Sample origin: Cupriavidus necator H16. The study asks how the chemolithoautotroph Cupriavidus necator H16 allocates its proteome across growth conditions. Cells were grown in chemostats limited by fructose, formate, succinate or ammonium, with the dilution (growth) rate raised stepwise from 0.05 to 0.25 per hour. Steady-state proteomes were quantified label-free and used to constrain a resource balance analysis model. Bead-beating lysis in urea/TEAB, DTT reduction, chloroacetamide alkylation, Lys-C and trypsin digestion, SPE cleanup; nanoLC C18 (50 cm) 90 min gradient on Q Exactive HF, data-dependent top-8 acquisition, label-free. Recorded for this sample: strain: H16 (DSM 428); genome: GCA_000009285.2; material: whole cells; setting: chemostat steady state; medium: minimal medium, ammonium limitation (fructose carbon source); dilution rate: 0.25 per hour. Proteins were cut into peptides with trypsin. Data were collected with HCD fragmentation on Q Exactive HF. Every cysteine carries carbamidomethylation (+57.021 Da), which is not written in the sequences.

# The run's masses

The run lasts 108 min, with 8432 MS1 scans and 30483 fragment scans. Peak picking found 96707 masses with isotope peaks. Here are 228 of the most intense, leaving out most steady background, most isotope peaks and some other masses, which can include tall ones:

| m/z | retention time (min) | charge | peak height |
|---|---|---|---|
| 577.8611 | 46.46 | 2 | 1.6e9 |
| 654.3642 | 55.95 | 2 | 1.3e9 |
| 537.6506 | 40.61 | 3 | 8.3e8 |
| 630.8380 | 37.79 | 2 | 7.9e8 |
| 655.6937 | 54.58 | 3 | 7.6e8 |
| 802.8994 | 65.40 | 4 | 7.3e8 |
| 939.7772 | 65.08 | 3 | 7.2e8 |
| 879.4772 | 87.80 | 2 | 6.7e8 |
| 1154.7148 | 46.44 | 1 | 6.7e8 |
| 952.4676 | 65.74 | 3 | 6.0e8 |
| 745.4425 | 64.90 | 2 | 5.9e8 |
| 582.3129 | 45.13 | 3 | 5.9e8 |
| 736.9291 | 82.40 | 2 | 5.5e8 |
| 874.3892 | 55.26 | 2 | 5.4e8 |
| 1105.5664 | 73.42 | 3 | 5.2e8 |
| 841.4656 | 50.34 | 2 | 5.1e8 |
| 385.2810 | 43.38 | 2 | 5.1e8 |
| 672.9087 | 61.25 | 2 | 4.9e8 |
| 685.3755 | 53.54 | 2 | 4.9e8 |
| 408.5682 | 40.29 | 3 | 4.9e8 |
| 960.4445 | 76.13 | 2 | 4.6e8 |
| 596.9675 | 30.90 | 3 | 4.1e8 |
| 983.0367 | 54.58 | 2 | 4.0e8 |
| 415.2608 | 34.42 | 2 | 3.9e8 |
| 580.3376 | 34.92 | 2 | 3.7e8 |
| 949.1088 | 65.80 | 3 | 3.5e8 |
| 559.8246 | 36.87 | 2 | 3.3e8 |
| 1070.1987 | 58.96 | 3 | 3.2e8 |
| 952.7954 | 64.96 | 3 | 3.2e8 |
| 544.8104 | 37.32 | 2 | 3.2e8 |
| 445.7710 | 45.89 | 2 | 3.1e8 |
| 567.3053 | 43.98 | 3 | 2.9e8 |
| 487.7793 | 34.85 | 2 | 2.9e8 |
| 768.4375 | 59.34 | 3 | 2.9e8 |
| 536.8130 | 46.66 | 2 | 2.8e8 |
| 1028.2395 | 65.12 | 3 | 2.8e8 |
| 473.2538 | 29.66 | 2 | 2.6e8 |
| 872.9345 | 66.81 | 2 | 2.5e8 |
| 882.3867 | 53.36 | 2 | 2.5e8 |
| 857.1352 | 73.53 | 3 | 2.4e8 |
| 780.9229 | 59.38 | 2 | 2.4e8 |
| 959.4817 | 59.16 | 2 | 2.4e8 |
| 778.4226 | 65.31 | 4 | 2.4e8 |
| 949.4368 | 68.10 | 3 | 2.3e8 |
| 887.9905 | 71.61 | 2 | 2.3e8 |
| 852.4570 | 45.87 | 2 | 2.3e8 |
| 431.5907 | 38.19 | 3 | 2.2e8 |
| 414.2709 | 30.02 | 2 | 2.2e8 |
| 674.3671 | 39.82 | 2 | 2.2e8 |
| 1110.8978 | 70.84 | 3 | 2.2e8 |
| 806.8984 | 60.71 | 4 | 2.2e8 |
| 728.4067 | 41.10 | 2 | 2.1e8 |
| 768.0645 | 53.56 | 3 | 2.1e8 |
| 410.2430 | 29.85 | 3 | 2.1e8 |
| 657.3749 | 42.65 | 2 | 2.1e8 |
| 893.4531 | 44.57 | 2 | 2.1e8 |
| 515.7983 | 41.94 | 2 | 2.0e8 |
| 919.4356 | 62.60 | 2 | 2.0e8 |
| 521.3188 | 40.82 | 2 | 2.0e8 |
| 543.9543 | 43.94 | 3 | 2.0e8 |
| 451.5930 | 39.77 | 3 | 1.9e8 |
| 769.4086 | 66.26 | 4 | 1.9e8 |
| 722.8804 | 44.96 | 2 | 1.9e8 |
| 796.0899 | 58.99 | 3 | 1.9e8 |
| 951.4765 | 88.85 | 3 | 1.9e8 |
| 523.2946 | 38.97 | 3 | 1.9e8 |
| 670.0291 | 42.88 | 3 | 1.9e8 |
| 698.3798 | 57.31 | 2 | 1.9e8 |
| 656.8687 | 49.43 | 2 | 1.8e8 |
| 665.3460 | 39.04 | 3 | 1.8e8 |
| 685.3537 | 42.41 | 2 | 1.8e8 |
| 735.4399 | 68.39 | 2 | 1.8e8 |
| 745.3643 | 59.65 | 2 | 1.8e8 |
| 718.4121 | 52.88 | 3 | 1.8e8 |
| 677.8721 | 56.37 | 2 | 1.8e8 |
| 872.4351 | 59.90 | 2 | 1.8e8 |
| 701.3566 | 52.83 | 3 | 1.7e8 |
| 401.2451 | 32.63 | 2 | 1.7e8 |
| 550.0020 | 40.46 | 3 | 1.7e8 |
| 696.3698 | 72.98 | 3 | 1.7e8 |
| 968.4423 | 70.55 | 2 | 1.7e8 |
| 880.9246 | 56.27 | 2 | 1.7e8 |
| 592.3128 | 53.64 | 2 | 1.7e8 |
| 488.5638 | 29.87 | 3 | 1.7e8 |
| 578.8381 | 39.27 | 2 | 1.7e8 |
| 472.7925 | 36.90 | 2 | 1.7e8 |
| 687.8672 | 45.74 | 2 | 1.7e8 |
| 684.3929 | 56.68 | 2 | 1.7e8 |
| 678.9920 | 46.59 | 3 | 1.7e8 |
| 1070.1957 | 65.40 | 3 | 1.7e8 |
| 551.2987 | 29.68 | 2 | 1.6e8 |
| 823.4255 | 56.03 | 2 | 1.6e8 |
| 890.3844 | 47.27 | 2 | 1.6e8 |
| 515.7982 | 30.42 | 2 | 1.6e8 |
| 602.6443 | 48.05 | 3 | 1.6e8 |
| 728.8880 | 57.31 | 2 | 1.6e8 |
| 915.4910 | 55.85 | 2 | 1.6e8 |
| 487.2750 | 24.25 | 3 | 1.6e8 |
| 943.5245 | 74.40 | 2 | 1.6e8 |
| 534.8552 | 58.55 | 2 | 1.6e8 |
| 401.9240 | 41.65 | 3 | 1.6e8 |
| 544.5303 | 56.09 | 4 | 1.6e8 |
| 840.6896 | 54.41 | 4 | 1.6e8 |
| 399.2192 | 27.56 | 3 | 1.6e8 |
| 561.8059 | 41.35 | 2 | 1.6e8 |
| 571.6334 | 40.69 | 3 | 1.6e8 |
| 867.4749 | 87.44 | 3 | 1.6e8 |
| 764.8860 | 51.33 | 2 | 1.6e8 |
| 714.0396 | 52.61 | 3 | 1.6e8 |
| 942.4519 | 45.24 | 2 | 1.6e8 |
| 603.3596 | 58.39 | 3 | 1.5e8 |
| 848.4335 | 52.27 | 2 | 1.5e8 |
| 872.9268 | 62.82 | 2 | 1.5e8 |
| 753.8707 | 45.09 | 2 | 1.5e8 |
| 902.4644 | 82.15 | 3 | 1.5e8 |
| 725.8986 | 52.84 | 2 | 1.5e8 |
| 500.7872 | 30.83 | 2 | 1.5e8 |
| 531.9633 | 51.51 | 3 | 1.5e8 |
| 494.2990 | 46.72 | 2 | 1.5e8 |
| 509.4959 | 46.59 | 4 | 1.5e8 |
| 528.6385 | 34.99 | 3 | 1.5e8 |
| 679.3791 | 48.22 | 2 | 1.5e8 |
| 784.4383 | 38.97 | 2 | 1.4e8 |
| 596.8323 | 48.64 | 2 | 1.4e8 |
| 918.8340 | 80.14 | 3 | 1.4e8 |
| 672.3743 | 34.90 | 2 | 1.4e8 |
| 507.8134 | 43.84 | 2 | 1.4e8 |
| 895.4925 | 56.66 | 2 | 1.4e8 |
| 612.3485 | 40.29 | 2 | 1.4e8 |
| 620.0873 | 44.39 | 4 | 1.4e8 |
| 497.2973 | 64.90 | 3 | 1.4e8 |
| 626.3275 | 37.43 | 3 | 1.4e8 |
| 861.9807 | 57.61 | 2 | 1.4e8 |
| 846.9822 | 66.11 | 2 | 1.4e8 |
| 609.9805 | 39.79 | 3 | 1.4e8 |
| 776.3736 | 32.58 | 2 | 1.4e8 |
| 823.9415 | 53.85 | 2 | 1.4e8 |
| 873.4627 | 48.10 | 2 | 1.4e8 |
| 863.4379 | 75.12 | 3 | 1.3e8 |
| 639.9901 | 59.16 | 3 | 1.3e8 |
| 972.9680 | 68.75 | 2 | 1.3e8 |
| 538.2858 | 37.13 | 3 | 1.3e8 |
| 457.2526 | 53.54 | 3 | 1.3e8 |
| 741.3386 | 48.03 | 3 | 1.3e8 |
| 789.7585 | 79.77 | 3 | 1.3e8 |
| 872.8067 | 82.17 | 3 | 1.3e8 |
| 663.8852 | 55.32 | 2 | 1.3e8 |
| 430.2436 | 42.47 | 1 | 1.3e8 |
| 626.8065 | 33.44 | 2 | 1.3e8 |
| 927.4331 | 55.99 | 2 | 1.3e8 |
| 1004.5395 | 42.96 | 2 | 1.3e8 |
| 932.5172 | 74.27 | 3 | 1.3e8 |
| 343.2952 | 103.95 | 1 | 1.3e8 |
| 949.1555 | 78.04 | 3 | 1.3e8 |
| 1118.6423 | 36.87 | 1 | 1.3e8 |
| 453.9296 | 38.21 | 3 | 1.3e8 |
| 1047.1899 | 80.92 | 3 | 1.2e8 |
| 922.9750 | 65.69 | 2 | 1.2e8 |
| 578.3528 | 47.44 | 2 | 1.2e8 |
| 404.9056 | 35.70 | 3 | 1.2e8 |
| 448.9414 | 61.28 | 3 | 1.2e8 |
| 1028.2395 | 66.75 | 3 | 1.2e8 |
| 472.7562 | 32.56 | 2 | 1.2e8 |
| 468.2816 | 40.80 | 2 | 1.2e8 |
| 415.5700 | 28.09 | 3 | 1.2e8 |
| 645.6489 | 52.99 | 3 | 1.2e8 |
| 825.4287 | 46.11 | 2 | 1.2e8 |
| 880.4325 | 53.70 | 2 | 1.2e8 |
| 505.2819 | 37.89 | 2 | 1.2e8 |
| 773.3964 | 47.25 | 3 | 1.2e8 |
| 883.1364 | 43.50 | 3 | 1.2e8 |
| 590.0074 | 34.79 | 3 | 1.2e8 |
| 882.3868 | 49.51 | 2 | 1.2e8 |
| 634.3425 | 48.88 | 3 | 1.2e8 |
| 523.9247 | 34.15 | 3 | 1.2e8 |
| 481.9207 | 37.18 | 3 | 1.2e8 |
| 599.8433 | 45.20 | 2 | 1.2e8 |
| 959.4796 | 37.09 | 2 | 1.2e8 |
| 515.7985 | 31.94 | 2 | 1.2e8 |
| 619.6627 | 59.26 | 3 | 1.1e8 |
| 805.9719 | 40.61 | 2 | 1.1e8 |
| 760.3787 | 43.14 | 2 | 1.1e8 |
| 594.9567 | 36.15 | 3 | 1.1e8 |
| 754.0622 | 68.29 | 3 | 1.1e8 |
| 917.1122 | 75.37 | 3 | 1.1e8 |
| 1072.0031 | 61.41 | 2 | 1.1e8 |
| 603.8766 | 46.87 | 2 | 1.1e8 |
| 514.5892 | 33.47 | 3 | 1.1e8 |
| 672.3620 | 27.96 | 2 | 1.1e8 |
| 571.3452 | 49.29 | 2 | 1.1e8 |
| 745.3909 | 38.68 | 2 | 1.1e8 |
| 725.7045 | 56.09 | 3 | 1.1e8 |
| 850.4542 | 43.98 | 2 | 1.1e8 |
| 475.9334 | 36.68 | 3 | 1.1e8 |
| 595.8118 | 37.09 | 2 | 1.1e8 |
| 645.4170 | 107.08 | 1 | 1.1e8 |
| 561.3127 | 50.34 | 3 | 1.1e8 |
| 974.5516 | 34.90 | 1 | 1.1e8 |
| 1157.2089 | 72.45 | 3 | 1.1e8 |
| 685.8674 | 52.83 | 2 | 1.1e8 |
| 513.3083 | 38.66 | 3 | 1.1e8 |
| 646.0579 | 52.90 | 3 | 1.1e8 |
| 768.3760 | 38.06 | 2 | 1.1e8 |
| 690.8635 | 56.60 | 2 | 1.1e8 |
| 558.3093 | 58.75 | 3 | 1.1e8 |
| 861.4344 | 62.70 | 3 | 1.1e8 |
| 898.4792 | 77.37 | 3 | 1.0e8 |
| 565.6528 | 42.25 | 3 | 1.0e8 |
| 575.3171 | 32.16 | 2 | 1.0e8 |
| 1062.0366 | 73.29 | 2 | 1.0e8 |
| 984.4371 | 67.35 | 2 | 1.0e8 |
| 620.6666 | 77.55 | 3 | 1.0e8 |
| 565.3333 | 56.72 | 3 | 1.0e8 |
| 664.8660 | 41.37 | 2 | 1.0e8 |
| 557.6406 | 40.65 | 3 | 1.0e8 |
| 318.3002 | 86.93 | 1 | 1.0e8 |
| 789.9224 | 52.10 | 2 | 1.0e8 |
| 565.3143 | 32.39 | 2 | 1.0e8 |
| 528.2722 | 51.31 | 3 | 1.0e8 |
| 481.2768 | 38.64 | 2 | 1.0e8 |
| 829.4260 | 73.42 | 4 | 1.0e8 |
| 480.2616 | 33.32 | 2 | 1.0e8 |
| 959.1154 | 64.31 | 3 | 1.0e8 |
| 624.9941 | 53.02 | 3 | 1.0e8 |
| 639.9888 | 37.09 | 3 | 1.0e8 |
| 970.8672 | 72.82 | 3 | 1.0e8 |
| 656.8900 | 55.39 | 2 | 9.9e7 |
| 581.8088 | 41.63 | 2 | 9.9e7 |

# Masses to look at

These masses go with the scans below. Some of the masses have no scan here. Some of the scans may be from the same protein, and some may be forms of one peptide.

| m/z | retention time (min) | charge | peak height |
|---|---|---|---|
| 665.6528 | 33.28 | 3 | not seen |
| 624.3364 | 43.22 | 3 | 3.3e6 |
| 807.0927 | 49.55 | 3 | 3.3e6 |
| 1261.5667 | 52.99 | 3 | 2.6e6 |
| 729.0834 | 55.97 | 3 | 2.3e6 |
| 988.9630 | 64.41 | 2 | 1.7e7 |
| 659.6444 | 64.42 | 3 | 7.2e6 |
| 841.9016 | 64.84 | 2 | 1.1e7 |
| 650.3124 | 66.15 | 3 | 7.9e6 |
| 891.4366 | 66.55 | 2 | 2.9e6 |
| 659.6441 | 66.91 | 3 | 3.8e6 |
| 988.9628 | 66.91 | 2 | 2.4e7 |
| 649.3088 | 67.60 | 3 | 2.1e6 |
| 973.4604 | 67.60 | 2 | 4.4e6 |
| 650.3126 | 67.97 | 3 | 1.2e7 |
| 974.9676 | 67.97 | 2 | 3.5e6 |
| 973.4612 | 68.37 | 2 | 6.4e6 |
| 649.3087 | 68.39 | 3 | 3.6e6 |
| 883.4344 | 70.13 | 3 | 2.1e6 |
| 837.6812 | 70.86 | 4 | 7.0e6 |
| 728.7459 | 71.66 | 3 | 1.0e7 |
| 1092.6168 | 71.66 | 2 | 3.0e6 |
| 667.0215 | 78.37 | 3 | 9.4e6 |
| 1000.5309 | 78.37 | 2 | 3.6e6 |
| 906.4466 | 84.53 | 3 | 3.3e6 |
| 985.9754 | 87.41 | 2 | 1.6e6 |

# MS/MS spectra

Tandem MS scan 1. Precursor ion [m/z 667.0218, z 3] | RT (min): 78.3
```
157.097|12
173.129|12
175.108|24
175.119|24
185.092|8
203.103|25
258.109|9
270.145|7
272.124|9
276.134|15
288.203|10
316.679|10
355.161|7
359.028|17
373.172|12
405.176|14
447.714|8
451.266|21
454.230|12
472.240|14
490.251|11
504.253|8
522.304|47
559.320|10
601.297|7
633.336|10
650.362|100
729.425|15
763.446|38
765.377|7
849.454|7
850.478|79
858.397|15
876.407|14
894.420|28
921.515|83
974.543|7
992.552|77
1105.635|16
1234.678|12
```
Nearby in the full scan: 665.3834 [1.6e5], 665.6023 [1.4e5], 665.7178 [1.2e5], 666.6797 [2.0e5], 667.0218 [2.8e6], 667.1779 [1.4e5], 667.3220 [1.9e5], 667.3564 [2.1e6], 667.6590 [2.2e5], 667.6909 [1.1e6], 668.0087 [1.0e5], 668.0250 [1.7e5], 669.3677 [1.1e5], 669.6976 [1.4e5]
Interpreted peaks: 175.12 y1+, 288.20 y2+, 451.27 y3+, 522.30 y4+, 650.36 y5+, 763.45 y6+, 850.48 y7+, 921.52 y8+, 992.55 y9+, 1105.64 y10+, 1234.68 y11+, 203.10 b2+, 490.25 b5+, 765.38 b7+, 894.42 b8+, 633.34 y5-NH3+, 974.54 y9-H2O+, 185.09 b2-H2O+, 272.12 b3-H2O+, 373.17 b4-H2O+, 472.24 b5-H2O+, 876.41 b8-H2O+, 175.11 a2+, 258.11 QE internal, 276.13 FQ internal, 405.18 FQE internal
Peptide candidates:
1. TTSTVFQELAASIQAYLR | 99%
Protein: 4-hydroxy-3-methylbut-2-en-1-yl diphosphate synthase (flavodoxin) (ispG, Q0K962)

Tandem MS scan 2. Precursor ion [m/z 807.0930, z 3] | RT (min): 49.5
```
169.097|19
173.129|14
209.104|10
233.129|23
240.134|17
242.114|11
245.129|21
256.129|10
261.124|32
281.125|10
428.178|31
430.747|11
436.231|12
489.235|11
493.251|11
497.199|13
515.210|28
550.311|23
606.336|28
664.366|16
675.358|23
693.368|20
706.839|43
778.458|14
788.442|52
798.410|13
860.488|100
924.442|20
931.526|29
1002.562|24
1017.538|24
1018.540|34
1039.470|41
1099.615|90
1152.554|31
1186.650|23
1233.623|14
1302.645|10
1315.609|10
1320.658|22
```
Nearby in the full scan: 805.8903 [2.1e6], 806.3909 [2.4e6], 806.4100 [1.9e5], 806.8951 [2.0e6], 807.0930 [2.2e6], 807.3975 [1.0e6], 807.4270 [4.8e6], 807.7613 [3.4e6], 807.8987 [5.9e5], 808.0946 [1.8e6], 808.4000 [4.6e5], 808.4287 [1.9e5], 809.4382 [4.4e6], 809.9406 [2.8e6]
Interpreted peaks: 664.37 y6+, 860.49 y8+, 430.75 y8++, 931.53 y9+, 1002.56 y10+, 1099.62 y11+, 550.31 y11++, 1186.65 y12+, 209.10 b2+, 436.23 b4+, 493.25 b5+, 606.34 b6+, 693.37 b7+, 1233.62 b13+, 1320.66 b14+, 798.41 y17-H2O++, 675.36 b7-H2O+, 788.44 b8-H2O+, 1302.65 b14-H2O+, 169.10 PA internal, 240.13 PAA internal, 242.11 PGS internal, 256.13 SPA internal, 428.18 PGSGE internal, 515.21 PGSGES internal
Peptide candidates:
1. HANIGISLPGSGESPAAPVFVDGVK | 90%
Protein: 4-hydroxy-3-methylbut-2-en-1-yl diphosphate synthase (flavodoxin) (ispG, Q0K962)

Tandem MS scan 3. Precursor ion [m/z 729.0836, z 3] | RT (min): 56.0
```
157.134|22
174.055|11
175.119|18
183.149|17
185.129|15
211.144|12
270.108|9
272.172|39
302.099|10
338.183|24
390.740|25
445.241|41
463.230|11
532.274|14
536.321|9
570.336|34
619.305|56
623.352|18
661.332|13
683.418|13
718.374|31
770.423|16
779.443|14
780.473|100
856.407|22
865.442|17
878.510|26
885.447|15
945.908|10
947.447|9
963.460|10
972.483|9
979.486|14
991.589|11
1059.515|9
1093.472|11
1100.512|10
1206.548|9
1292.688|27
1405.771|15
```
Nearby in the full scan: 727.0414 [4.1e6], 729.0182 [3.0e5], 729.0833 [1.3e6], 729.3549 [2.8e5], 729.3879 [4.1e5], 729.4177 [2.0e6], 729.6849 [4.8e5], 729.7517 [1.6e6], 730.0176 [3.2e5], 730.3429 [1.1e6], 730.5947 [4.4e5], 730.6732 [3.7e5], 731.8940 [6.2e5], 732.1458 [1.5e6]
Interpreted peaks: 175.12 y1+, 570.34 y6+, 683.42 y7+, 780.47 y8+, 390.74 y8++, 779.44 b7+, 878.51 b8+, 991.59 b9+, 1292.69 b12+, 1405.77 b13+, 302.10 DGE internal
Peptide candidates:
1. DTPRPVLVIDGELPLGAAPVR | 90%
Protein: Type VI secretion system baseplate subunit TssE (tssE, Q0JYG1)

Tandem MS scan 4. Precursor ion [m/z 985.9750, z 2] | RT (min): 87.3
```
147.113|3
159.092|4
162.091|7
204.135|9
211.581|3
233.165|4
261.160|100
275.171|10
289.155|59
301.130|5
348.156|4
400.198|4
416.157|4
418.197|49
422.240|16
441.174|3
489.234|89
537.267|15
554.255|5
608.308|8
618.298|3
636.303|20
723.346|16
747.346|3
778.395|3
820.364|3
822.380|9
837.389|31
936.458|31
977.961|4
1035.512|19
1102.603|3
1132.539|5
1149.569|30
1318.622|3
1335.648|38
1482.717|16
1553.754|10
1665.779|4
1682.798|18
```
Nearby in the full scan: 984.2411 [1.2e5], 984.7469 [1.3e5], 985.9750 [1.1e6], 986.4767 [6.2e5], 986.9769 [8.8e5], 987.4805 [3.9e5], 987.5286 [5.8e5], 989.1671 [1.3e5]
Interpreted peaks: 147.11 y1+, 204.14 y2+, 275.17 y3+, 422.24 y4+, 537.27 y5+, 723.35 y6+, 837.39 y7+, 936.46 y8+, 1149.57 y10+, 1335.65 y11+, 1482.72 y12+, 1553.75 y13+, 1682.80 y14+, 289.16 b2+, 418.20 b3+, 489.23 b4+, 636.30 b5+, 822.38 b6+, 820.36 y7-NH3+, 1132.54 y10-NH3+, 1318.62 y11-NH3+, 1665.78 y14-NH3+, 618.30 b5-H2O+, 162.09 a1+, 261.16 a2+, 608.31 a5+, 301.13 WN internal, 348.16 EAF internal, 400.20 WNV internal, 416.16 NWD internal, 159.09 imm. W
Peptide candidates:
1. (+26.02)-YVEAFWNVVNWDFAGK | 85%
Protein: Superoxide dismutase (sodA, Q0KE13)

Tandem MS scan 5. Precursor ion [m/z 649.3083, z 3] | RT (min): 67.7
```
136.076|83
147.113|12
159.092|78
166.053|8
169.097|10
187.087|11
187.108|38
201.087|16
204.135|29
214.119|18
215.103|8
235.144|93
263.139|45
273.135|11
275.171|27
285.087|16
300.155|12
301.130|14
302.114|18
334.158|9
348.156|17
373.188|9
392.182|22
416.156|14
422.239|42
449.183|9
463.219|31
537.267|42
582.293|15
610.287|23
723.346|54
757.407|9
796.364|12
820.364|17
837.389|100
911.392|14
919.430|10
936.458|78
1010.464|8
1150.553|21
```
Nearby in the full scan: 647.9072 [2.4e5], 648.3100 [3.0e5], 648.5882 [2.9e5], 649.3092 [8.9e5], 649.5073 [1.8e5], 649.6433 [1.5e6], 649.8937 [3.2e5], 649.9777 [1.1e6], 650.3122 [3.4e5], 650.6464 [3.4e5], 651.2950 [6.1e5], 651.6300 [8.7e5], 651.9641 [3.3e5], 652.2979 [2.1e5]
Compared with scan 4, the neutral mass is about 25.03 Da lighter. Shared peaks include scan 4's y1+, y2+, y3+, y4+, y5+, y6+, y7+ and y8+.
Interpreted peaks: 147.11 y1+, 204.14 y2+, 275.17 y3+, 422.24 y4+, 537.27 y5+, 723.35 y6+, 837.39 y7+, 936.46 y8+, 1150.55 y10+, 263.14 b2+, 392.18 b3+, 463.22 b4+, 610.29 b5+, 796.36 b6+, 911.39 b7+, 1010.46 b8+, 187.11 y2-NH3+, 820.36 y7-NH3+, 919.43 y8-NH3+, 235.14 a2+, 582.29 a5+, 201.09 EA internal, 214.12 VN internal, 215.10 N(+0.98)V internal, 273.14 NW-CO internal, 300.16 VEA internal, 301.13 NW internal, 302.11 WN(+0.98) internal, 334.16 FW internal, 348.16 EAF internal, 416.16 NWD internal, 449.18 FWN(+0.98) internal, 136.08 imm. Y, 159.09 imm. W
Peptide candidates:
1. YVEAFWN(+0.98)VVNWDFAGK | 99%
Protein: Superoxide dismutase (sodA, Q0KE13)

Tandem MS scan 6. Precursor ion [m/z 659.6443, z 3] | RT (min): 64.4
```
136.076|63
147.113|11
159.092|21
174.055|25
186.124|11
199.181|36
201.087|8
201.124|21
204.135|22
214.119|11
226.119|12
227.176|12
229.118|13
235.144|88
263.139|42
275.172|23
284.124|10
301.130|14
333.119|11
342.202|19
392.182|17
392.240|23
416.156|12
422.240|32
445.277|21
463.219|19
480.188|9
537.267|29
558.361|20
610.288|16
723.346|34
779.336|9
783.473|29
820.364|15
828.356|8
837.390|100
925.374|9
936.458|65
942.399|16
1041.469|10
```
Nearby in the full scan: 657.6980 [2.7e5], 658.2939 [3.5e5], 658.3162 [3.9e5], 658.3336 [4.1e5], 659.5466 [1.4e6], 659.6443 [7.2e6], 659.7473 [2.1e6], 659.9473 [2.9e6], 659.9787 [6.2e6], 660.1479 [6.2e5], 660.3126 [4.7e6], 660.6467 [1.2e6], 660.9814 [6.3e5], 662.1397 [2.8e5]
Against scan 4, this peptide measures about 5.98 Da heavier. Recurring here: that scan's y1+, y2+, y3+, y4+, y5+, y6+, y7+ and y8+. Moved by the same mass: scan 4's b6+ to 828.36.
Interpreted peaks: 147.11 y1+, 204.14 y2+, 275.17 y3+, 422.24 y4+, 537.27 y5+, 723.35 y6+, 837.39 y7+, 936.46 y8+, 263.14 b2+, 392.18 b3+, 463.22 b4+, 610.29 b5+, 828.36 b6+, 942.40 b7+, 1041.47 b8+, 186.12 y2-H2O+, 820.36 y7-NH3+, 925.37 b7-NH3+, 235.14 a2+, 201.09 EA internal, 201.12 VE-CO internal, 214.12 NV internal, 229.12 VE internal, 301.13 NW internal, 333.12 W(+31.99)N internal, 416.16 NWD internal, 480.19 FW(+31.99)N internal, 136.08 imm. Y, 159.09 imm. W
Peptide candidates:
1. YVEAFW(+31.99)NVVNWDFAGK | 90%
Protein: Superoxide dismutase (sodA, Q0KE13)

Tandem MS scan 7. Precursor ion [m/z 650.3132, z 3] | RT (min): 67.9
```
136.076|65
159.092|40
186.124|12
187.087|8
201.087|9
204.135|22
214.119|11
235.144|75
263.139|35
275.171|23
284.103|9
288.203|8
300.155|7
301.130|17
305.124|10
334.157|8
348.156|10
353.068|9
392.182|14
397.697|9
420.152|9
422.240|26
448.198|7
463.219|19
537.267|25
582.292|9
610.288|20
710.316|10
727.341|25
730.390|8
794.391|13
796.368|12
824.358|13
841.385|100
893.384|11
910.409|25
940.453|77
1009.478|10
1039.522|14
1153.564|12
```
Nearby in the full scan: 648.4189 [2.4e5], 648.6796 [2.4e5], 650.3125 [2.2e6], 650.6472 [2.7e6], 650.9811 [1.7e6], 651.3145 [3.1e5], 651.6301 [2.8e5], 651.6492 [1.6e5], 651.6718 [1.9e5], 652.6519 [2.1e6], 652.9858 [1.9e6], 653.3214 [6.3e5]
Against scan 5, this peptide measures about 3.01 Da heavier. Shared peaks include scan 5's b3+, b4+, b5+, b6+, y2+, y3+, y4+ and y5+. Shifted by that mass: that scan's y10+ to 1153.56.
Interpreted peaks: 204.14 y2+, 275.17 y3+, 422.24 y4+, 537.27 y5+, 727.34 y6+, 841.39 y7+, 940.45 y8+, 1039.52 y9+, 1153.56 y10+, 263.14 b2+, 392.18 b3+, 463.22 b4+, 610.29 b5+, 796.37 b6+, 910.41 b7+, 1009.48 b8+, 186.12 y2-H2O+, 710.32 y6-NH3+, 824.36 y7-NH3+, 893.38 b7-NH3+, 235.14 a2+, 582.29 a5+, 201.09 EA internal, 214.12 NV internal, 300.16 VEA internal, 301.13 WN internal, 305.12 NW(+3.99) internal, 334.16 FW internal, 348.16 EAF internal, 420.15 NW(+3.99)D internal, 448.20 FWN internal, 136.08 imm. Y, 159.09 imm. W
Peptide candidates:
1. YVEAFWNVVNW(+3.99)DFAGK | 90%
Protein: Superoxide dismutase (sodA, Q0KE13)

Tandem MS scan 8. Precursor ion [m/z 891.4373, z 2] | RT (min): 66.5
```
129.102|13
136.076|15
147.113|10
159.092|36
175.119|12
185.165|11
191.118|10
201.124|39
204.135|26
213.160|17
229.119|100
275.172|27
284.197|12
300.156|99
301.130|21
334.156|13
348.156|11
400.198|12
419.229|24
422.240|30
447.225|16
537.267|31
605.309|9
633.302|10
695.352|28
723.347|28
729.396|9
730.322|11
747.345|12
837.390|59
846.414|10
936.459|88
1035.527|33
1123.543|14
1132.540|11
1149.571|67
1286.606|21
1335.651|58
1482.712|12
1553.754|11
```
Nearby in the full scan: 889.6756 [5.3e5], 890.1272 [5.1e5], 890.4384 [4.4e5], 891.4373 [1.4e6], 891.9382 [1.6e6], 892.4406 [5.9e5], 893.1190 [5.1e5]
Compared with scan 5, this peptide measures about 164.04 Da lighter. The peaks in common include scan 5's y1+, y2+, y3+, y4+, y5+, y6+, y7+ and y8+. Shifted by that mass: that scan's b7+ to 747.35 (b6+ here), b8+ to 846.41 (b7+ here).
Interpreted peaks: 147.11 y1+, 204.14 y2+, 275.17 y3+, 422.24 y4+, 537.27 y5+, 723.35 y6+, 837.39 y7+, 936.46 y8+, 1035.53 y9+, 1149.57 y10+, 1335.65 y11+, 1482.71 y12+, 1553.75 y13+, 229.12 b2+, 300.16 b3+, 447.23 b4+, 633.30 b5+, 747.35 b6+, 846.41 b7+, 129.10 y1-H2O+, 1132.54 y10-NH3+, 730.32 b6-NH3+, 201.12 a2+, 419.23 a4+, 605.31 a5+, 301.13 WN internal, 334.16 FW internal, 348.16 EAF internal, 400.20 WNV internal, 159.09 imm. W
Peptide candidates:
1. VEAFWNVVNWDFAGK | 99%
Protein: Superoxide dismutase (sodA, Q0KE13)

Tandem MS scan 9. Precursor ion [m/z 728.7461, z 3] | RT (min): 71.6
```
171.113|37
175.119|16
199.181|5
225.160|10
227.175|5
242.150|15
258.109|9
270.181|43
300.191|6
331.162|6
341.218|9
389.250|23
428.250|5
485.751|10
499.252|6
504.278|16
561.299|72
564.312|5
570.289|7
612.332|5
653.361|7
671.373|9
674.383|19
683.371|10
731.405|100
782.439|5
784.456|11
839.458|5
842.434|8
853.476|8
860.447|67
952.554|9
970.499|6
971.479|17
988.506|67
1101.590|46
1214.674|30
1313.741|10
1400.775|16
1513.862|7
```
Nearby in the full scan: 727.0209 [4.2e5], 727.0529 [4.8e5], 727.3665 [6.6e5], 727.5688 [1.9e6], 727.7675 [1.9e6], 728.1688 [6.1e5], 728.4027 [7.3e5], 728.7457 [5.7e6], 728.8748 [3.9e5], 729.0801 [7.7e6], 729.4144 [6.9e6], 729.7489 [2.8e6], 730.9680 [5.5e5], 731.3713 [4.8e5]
Interpreted peaks: 175.12 y1+, 389.25 y3+, 504.28 y4+, 561.30 y5+, 674.38 y6+, 731.41 y7+, 860.45 y8+, 988.51 y9+, 1101.59 y10+, 1214.67 y11+, 1313.74 y12+, 1400.78 y13+, 1513.86 y14+, 171.11 b2+, 270.18 b3+, 341.22 b4+, 428.25 b5+, 671.37 b8+, 784.46 b9+, 842.43 y8-H2O+, 970.50 y9-H2O+, 971.48 y9-NH3+, 485.75 y9-H2O++, 653.36 b8-H2O+, 853.48 b10-H2O+, 952.55 b11-H2O+, 199.18 LL-CO internal, 227.18 LL internal, 242.15 LQ internal, 258.11 QE internal, 300.19 LSV internal, 331.16 ASTA internal
Peptide candidates:
1. GIVASTAALSVLLQEGIGDTIR | 99%
Protein: 4-hydroxy-3-methylbut-2-en-1-yl diphosphate synthase (flavodoxin) (ispG, Q0K962)

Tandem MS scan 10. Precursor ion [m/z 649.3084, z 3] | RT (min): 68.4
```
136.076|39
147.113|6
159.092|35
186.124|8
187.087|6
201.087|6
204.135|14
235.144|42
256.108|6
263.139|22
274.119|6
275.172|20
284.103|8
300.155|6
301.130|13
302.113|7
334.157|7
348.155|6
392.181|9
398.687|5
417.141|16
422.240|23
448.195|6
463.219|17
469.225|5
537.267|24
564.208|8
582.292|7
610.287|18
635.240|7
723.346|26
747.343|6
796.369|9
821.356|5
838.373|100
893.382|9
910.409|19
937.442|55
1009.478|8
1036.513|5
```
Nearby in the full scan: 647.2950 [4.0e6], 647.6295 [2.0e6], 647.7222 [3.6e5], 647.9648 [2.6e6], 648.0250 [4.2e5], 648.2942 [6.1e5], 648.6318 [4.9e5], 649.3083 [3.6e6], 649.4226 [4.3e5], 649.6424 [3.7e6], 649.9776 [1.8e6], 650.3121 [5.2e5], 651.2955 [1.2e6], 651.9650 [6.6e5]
Same precursor as scan 5. A modification may sit on another residue here, which would move the fragments between the two sites. Shared peaks include that scan's b5+, b6+, y1+, y2+, y3+, y4+, y5+ and y6+.
Interpreted peaks: 147.11 y1+, 204.14 y2+, 275.17 y3+, 422.24 y4+, 537.27 y5+, 723.35 y6+, 838.37 y7+, 937.44 y8+, 469.23 y8++, 1036.51 y9+, 263.14 b2+, 392.18 b3+, 463.22 b4+, 610.29 b5+, 796.37 b6+, 910.41 b7+, 1009.48 b8+, 186.12 y2-H2O+, 893.38 b7-NH3+, 235.14 a2+, 582.29 a5+, 201.09 EA internal, 274.12 N(+0.98)W-CO internal, 300.16 VEA internal, 301.13 WN internal, 302.11 N(+0.98)W internal, 334.16 FW internal, 348.16 EAF internal, 417.14 N(+0.98)WD internal, 448.20 FWN internal, 564.21 N(+0.98)WDF internal, 136.08 imm. Y, 159.09 imm. W
Peptide candidates:
1. YVEAFWNVVN(+0.98)WDFAGK | 99%
Protein: Superoxide dismutase (sodA, Q0KE13)

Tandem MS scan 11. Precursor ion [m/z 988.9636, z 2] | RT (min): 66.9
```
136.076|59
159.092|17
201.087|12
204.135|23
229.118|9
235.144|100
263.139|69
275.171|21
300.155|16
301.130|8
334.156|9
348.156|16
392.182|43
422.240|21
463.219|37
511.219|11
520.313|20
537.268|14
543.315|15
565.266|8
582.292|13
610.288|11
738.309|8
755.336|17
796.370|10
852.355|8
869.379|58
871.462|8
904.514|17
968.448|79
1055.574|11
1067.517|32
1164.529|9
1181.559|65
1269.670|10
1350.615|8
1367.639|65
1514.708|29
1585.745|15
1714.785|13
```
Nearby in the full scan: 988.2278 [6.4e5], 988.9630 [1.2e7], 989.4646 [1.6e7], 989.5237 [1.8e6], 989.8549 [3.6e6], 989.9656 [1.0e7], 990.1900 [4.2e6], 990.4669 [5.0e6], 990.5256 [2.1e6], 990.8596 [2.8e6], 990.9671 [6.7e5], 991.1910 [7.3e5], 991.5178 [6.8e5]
The same neutral mass as scan 6, in a different charge state, but 2 min later. A modification may sit on another residue here, which would move the fragments between the two sites. Recurring here: scan 6's b2+, b3+, b4+, b5+, y2+, y3+, y4+ and y5+.
Interpreted peaks: 204.14 y2+, 275.17 y3+, 422.24 y4+, 537.27 y5+, 755.34 y6+, 869.38 y7+, 968.45 y8+, 1067.52 y9+, 1181.56 y10+, 1367.64 y11+, 1514.71 y12+, 1585.75 y13+, 1714.79 y14+, 263.14 b2+, 392.18 b3+, 463.22 b4+, 610.29 b5+, 796.37 b6+, 738.31 y6-NH3+, 852.36 y7-NH3+, 1164.53 y10-NH3+, 1350.62 y11-NH3+, 235.14 a2+, 582.29 a5+, 201.09 EA internal, 229.12 VE internal, 300.16 VEA internal, 301.13 WN internal, 334.16 FW internal, 348.16 EAF internal, 136.08 imm. Y, 159.09 imm. W
Peptide candidates:
1. YVEAFWNVVNW(+31.99)DFAGK | 90%
Protein: Superoxide dismutase (sodA, Q0KE13)

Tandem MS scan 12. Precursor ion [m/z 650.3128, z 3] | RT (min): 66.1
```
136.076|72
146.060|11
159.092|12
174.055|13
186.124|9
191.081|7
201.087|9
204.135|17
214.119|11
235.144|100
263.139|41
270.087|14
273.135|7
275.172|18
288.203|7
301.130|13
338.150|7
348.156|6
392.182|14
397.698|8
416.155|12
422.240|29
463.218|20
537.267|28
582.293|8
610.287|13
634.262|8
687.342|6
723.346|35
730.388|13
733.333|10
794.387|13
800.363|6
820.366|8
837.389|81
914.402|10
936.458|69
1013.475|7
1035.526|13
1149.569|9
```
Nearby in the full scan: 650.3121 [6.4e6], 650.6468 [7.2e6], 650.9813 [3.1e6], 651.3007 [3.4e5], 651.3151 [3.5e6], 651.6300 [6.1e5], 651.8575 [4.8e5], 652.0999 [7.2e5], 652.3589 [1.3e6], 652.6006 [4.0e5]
Same precursor as scan 7, but 2 min earlier. A modification may sit on another residue here, which would move the fragments between the two sites. Recurring here: scan 7's b2+, b3+, b4+, b5+, y2+, y3+, y4+ and y5+.
Interpreted peaks: 204.14 y2+, 275.17 y3+, 422.24 y4+, 537.27 y5+, 723.35 y6+, 837.39 y7+, 936.46 y8+, 1035.53 y9+, 1149.57 y10+, 263.14 b2+, 392.18 b3+, 463.22 b4+, 610.29 b5+, 800.36 b6+, 914.40 b7+, 1013.48 b8+, 186.12 y2-H2O+, 820.37 y7-NH3+, 235.14 a2+, 582.29 a5+, 201.09 EA internal, 214.12 NV internal, 273.14 NW-CO internal, 301.13 NW internal, 338.15 FW(+3.99) internal, 348.16 EAF internal, 416.16 NWD internal, 136.08 imm. Y, 159.09 imm. W
Peptide candidates:
1. YVEAFW(+3.99)NVVNWDFAGK | 90%
Protein: Superoxide dismutase (sodA, Q0KE13)

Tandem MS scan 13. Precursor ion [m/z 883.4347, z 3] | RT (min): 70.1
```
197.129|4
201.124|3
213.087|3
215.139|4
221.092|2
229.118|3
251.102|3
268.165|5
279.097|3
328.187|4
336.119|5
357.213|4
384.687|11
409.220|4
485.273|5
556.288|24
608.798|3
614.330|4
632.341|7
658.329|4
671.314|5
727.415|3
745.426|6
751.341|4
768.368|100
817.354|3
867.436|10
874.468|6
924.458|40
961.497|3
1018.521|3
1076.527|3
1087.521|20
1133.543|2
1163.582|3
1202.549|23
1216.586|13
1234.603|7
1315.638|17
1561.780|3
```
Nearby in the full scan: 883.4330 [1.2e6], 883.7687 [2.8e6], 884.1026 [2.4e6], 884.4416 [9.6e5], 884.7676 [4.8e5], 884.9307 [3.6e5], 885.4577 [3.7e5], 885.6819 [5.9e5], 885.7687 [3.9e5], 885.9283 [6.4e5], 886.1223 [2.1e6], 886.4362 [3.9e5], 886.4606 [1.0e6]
Interpreted peaks: 409.22 y3+, 556.29 y4+, 671.31 y5+, 768.37 y6+, 384.69 y6++, 867.44 y7+, 924.46 y8+, 1087.52 y9+, 1202.55 y10+, 1315.64 y11+, 215.14 b2+, 357.21 b4+, 485.27 b5+, 632.34 b6+, 745.43 b7+, 874.47 b8+, 961.50 b9+, 1076.53 b10+, 1133.54 b11+, 1234.60 b12+, 1561.78 b15+, 751.34 y6-NH3+, 197.13 b2-H2O+, 268.17 b3-H2O+, 614.33 b6-H2O+, 727.42 b7-H2O+, 1216.59 b12-H2O+, 201.12 TV internal, 213.09 PD internal, 221.09 YG internal, 229.12 LD internal, 251.10 DY-CO internal, 279.10 DY internal, 328.19 VLD internal, 336.12 DYG internal
Peptide candidates:
1. LTAAQFLESDGTVLDYGVPDFSFR | 99%
Protein: Type VI secretion system baseplate subunit TssE (tssE, Q0JYG1)

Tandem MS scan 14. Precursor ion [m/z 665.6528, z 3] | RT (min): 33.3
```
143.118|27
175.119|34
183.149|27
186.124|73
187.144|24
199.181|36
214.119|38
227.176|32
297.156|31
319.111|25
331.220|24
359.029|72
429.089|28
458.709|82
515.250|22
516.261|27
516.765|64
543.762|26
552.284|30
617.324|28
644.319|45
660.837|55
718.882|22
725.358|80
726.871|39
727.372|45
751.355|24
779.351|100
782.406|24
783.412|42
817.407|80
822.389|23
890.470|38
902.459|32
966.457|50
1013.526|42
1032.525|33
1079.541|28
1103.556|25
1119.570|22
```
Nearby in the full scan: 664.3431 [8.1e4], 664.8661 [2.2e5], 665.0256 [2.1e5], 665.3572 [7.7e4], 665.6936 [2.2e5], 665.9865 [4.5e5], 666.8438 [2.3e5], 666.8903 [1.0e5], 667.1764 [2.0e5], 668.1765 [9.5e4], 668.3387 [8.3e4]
Interpreted peaks: 966.46 y10+, 1079.54 y11+, 779.35 b6+, 458.71 b7++, 515.25 b8++, 543.76 b9++, 902.46 y10-CH4SO+, 751.36 a6+, 644.32 precursor-CH4SO+++
Peptide candidates:
1. RCDYALHLGLTEAGM(+15.99)GSK | 90%
Protein: 4-hydroxy-3-methylbut-2-en-1-yl diphosphate synthase (flavodoxin) (ispG, Q0K962)

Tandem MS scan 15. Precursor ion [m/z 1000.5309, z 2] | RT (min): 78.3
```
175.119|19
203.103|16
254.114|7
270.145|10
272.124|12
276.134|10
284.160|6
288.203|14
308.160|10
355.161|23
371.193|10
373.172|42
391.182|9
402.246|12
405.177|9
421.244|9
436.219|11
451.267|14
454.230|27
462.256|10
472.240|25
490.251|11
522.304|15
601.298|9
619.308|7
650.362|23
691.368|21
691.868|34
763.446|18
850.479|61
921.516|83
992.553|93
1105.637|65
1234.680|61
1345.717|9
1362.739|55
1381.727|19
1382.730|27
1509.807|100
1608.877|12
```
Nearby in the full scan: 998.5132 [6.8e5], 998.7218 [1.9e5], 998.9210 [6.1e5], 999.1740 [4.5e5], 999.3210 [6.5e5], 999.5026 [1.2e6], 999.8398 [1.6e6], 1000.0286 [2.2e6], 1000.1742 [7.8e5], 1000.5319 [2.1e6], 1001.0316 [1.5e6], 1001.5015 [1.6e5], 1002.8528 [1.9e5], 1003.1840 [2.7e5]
Interpreted peaks: 175.12 y1+, 288.20 y2+, 451.27 y3+, 522.30 y4+, 650.36 y5+, 763.45 y6+, 850.48 y7+, 921.52 y8+, 992.55 y9+, 1105.64 y10+, 1234.68 y11+, 1362.74 y12+, 1509.81 y13+, 1608.88 y14+, 203.10 b2+, 391.18 b4+, 490.25 b5+, 1345.72 y12-NH3+, 272.12 b3-H2O+, 373.17 b4-H2O+, 472.24 b5-H2O+, 619.31 b6-H2O+, 462.26 a5+, 276.13 FQ internal, 371.19 QEL internal, 405.18 FQE internal
Peptide candidates:
1. TTSTVFQELAASIQAYLR picked at isotope +1 | 99%
Protein: 4-hydroxy-3-methylbut-2-en-1-yl diphosphate synthase (flavodoxin) (ispG, Q0K962)

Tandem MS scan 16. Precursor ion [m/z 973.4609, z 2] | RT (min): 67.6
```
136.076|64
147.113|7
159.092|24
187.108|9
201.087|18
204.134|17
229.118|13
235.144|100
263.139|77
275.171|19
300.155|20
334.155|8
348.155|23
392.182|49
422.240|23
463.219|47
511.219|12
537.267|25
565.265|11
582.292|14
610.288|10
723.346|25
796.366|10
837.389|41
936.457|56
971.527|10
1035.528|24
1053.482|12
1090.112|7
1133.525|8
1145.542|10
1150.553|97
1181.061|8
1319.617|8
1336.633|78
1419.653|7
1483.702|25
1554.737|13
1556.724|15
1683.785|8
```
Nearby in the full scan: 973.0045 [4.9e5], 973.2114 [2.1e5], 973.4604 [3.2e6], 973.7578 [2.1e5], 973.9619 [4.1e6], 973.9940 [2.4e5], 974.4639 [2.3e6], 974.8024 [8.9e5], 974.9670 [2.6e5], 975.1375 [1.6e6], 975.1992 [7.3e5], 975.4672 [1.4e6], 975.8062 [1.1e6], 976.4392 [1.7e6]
Same neutral mass as scan 10, in a different charge state. A modification may sit on another residue here, which would move the fragments between the two sites. The peaks in common include scan 10's b5+, b6+, y1+, y2+, y3+, y4+, y5+ and y6+.
Interpreted peaks: 147.11 y1+, 204.13 y2+, 275.17 y3+, 422.24 y4+, 537.27 y5+, 723.35 y6+, 837.39 y7+, 936.46 y8+, 1035.53 y9+, 1150.55 y10+, 1336.63 y11+, 1483.70 y12+, 1554.74 y13+, 1683.79 y14+, 263.14 b2+, 392.18 b3+, 463.22 b4+, 610.29 b5+, 796.37 b6+, 187.11 y2-NH3+, 1133.53 y10-NH3+, 1319.62 y11-NH3+, 235.14 a2+, 582.29 a5+, 201.09 EA internal, 229.12 VE internal, 300.16 VEA internal, 334.16 FW internal, 348.16 EAF internal, 136.08 imm. Y, 159.09 imm. W
Peptide candidates:
1. YVEAFWN(+0.98)VVNWDFAGK | 99%
Protein: Superoxide dismutase (sodA, Q0KE13)

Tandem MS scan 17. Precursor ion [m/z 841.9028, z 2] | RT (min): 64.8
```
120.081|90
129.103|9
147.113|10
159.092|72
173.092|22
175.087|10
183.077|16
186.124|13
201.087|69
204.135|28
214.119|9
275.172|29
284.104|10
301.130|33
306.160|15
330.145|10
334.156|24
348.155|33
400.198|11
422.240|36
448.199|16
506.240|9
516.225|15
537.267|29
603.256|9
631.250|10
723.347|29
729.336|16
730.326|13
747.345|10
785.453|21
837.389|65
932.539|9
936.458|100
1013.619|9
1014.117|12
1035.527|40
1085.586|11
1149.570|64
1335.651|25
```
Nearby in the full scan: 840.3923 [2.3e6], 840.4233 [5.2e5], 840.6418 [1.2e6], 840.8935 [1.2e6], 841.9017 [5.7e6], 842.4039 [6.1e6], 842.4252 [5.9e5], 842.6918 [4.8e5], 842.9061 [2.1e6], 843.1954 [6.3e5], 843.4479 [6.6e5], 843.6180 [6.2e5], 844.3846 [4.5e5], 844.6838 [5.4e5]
Relative to scan 8, this peptide measures about 99.07 Da lighter. The peaks in common include that scan's y4+, y5+, y6+, y7+, y8+, y9+, y10+ and y11+. Moved by the same mass: scan 8's b3+ to 201.09 (b2+ here), b4+ to 348.16 (b3+ here), b7+ to 747.35 (b6+ here).
Interpreted peaks: 147.11 y1+, 204.14 y2+, 275.17 y3+, 422.24 y4+, 537.27 y5+, 723.35 y6+, 837.39 y7+, 936.46 y8+, 1035.53 y9+, 1149.57 y10+, 1335.65 y11+, 201.09 b2+, 348.16 b3+, 747.35 b6+, 129.10 y1-H2O+, 186.12 y2-H2O+, 183.08 b2-H2O+, 330.15 b3-H2O+, 516.23 b4-H2O+, 631.25 b5-NH3+, 729.34 b6-H2O+, 730.33 b6-NH3+, 173.09 a2+, 214.12 NV internal, 301.13 WN internal, 306.16 FW-CO internal, 334.16 FW internal, 400.20 WNV internal, 448.20 FWN internal, 120.08 imm. F, 159.09 imm. W
Peptide candidates:
1. EAFWNVVNWDFAGK | 99%
Protein: Superoxide dismutase (sodA, Q0KE13)

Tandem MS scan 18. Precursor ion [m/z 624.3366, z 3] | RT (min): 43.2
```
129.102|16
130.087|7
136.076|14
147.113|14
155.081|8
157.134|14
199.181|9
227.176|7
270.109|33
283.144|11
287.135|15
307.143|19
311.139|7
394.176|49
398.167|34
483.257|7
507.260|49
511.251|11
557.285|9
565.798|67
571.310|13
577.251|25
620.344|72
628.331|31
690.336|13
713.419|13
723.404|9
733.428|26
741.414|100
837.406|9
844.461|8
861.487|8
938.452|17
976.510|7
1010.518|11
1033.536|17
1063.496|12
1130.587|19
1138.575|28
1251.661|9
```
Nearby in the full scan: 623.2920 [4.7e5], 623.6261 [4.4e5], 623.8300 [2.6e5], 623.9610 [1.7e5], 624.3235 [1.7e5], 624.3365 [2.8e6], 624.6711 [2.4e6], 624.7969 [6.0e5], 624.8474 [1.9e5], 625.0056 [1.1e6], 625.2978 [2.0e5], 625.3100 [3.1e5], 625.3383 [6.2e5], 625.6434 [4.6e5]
Interpreted peaks: 147.11 y1+, 307.14 y2+, 394.18 y3+, 507.26 y4+, 620.34 y5+, 733.43 y6+, 861.49 y7+, 976.51 y8+, 1033.54 y9+, 1130.59 y10+, 565.80 y10++, 571.31 b5+, 628.33 b6+, 741.41 b7+, 1010.52 b10+, 1138.58 b11+, 1251.66 b12+, 129.10 y1-H2O+, 130.09 y1-NH3+, 844.46 y7-NH3+, 557.29 y10-NH3++, 723.40 b7-H2O+, 713.42 a7+, 155.08 PG internal, 199.18 II-CO internal, 227.18 II internal, 270.11 PGD internal, 398.17 PGDQ internal, 511.25 PGDQI internal
Peptide candidates:
1. KAEEIGLPGDQIILSCK | 99%
Protein: 4-hydroxy-3-methylbut-2-en-1-yl diphosphate synthase (flavodoxin) (ispG, Q0K962)

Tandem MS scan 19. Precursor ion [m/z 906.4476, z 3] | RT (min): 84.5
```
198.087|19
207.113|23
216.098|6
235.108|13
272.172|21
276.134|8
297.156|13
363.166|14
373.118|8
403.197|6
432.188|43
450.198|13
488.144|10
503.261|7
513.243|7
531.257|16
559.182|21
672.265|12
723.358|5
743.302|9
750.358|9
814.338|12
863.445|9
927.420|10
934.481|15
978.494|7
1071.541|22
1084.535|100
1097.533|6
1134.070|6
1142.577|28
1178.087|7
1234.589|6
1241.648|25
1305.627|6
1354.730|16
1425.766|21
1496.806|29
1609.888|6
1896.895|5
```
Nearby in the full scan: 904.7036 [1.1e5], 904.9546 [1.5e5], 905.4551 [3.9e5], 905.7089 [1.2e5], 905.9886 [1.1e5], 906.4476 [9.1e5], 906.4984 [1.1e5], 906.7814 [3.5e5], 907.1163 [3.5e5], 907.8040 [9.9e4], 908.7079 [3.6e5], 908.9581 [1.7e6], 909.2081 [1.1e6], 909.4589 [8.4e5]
Interpreted peaks: 272.17 y2+, 750.36 y6+, 863.45 y7+, 934.48 y8+, 1071.54 y9+, 1142.58 y10+, 1241.65 y11+, 1354.73 y12+, 1425.77 y13+, 1496.81 y14+, 1609.89 y15+, 978.49 y18++, 1084.54 y20++, 1134.07 y21++, 235.11 b2+, 363.17 b3+, 450.20 b4+, 432.19 b4-H2O+, 531.26 b5-H2O+, 207.11 a2+, 198.09 QS-H2O internal, 216.10 QS internal, 276.13 FQ internal, 373.12 PDC internal, 488.14 PDCD internal, 559.18 PDCDA internal, 672.27 PDCDAI internal
Peptide candidates:
1. SFQSVPDCDAIAALVAHAIAMFEPR picked at isotope +1 | 99%
Protein: Type VI secretion system baseplate subunit TssE (tssE, Q0JYG1)

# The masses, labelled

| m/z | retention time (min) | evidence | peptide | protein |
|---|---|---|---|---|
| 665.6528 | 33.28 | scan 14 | RCDYALHLGLTEAGM(+15.99)GSK | ispG |
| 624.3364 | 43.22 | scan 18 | KAEEIGLPGDQIILSCK | ispG |
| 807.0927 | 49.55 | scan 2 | HANIGISLPGSGESPAAPVFVDGVK | ispG |
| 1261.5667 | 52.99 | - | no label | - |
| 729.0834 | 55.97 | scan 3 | DTPRPVLVIDGELPLGAAPVR | tssE |
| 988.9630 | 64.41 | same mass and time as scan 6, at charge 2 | YVEAFW(+31.99)NVVNWDFAGK | sodA |
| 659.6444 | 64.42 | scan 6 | YVEAFW(+31.99)NVVNWDFAGK | sodA |
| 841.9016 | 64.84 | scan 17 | EAFWNVVNWDFAGK | sodA |
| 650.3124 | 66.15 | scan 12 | YVEAFW(+3.99)NVVNWDFAGK | sodA |
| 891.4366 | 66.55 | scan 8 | VEAFWNVVNWDFAGK | sodA |
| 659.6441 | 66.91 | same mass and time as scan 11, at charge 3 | YVEAFWNVVNW(+31.99)DFAGK | sodA |
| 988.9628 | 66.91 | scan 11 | YVEAFWNVVNW(+31.99)DFAGK | sodA |
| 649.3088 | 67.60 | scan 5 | YVEAFWN(+0.98)VVNWDFAGK | sodA |
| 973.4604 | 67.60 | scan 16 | YVEAFWN(+0.98)VVNWDFAGK | sodA |
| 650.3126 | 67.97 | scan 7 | YVEAFWNVVNW(+3.99)DFAGK | sodA |
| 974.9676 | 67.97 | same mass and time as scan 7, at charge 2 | YVEAFWNVVNW(+3.99)DFAGK | sodA |
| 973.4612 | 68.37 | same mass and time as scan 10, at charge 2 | YVEAFWNVVN(+0.98)WDFAGK | sodA |
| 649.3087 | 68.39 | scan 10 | YVEAFWNVVN(+0.98)WDFAGK | sodA |
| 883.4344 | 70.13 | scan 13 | LTAAQFLESDGTVLDYGVPDFSFR | tssE |
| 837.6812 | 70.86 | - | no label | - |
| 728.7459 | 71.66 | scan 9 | GIVASTAALSVLLQEGIGDTIR | ispG |
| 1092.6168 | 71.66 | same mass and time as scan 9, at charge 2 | GIVASTAALSVLLQEGIGDTIR | ispG |
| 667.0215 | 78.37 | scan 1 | TTSTVFQELAASIQAYLR | ispG |
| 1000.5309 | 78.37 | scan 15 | TTSTVFQELAASIQAYLR picked at isotope +1 | ispG |
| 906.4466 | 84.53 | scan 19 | SFQSVPDCDAIAALVAHAIAMFEPR picked at isotope +1 | tssE |
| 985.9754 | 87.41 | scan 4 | (+26.02)-YVEAFWNVVNWDFAGK | sodA |

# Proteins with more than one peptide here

- Scans 1, 2, 9, 14, 15 and 18: 5 peptides of 4-hydroxy-3-methylbut-2-en-1-yl diphosphate synthase (flavodoxin) (ispG, Q0K962). These scans cover residues 203-219, 236-275, 318-335 and 368-392 of its 430 residues.
- Scans 3, 13 and 19: 3 peptides of Type VI secretion system baseplate subunit TssE (tssE, Q0JYG1). These scans cover residues 51-99 and 111-131 of its 151 residues.
- Scans 4, 5, 6, 7, 8, 10, 11, 12, 16 and 17: 3 peptides of Superoxide dismutase (sodA, Q0KE13). These scans cover residues 174-189 of its 193 residues.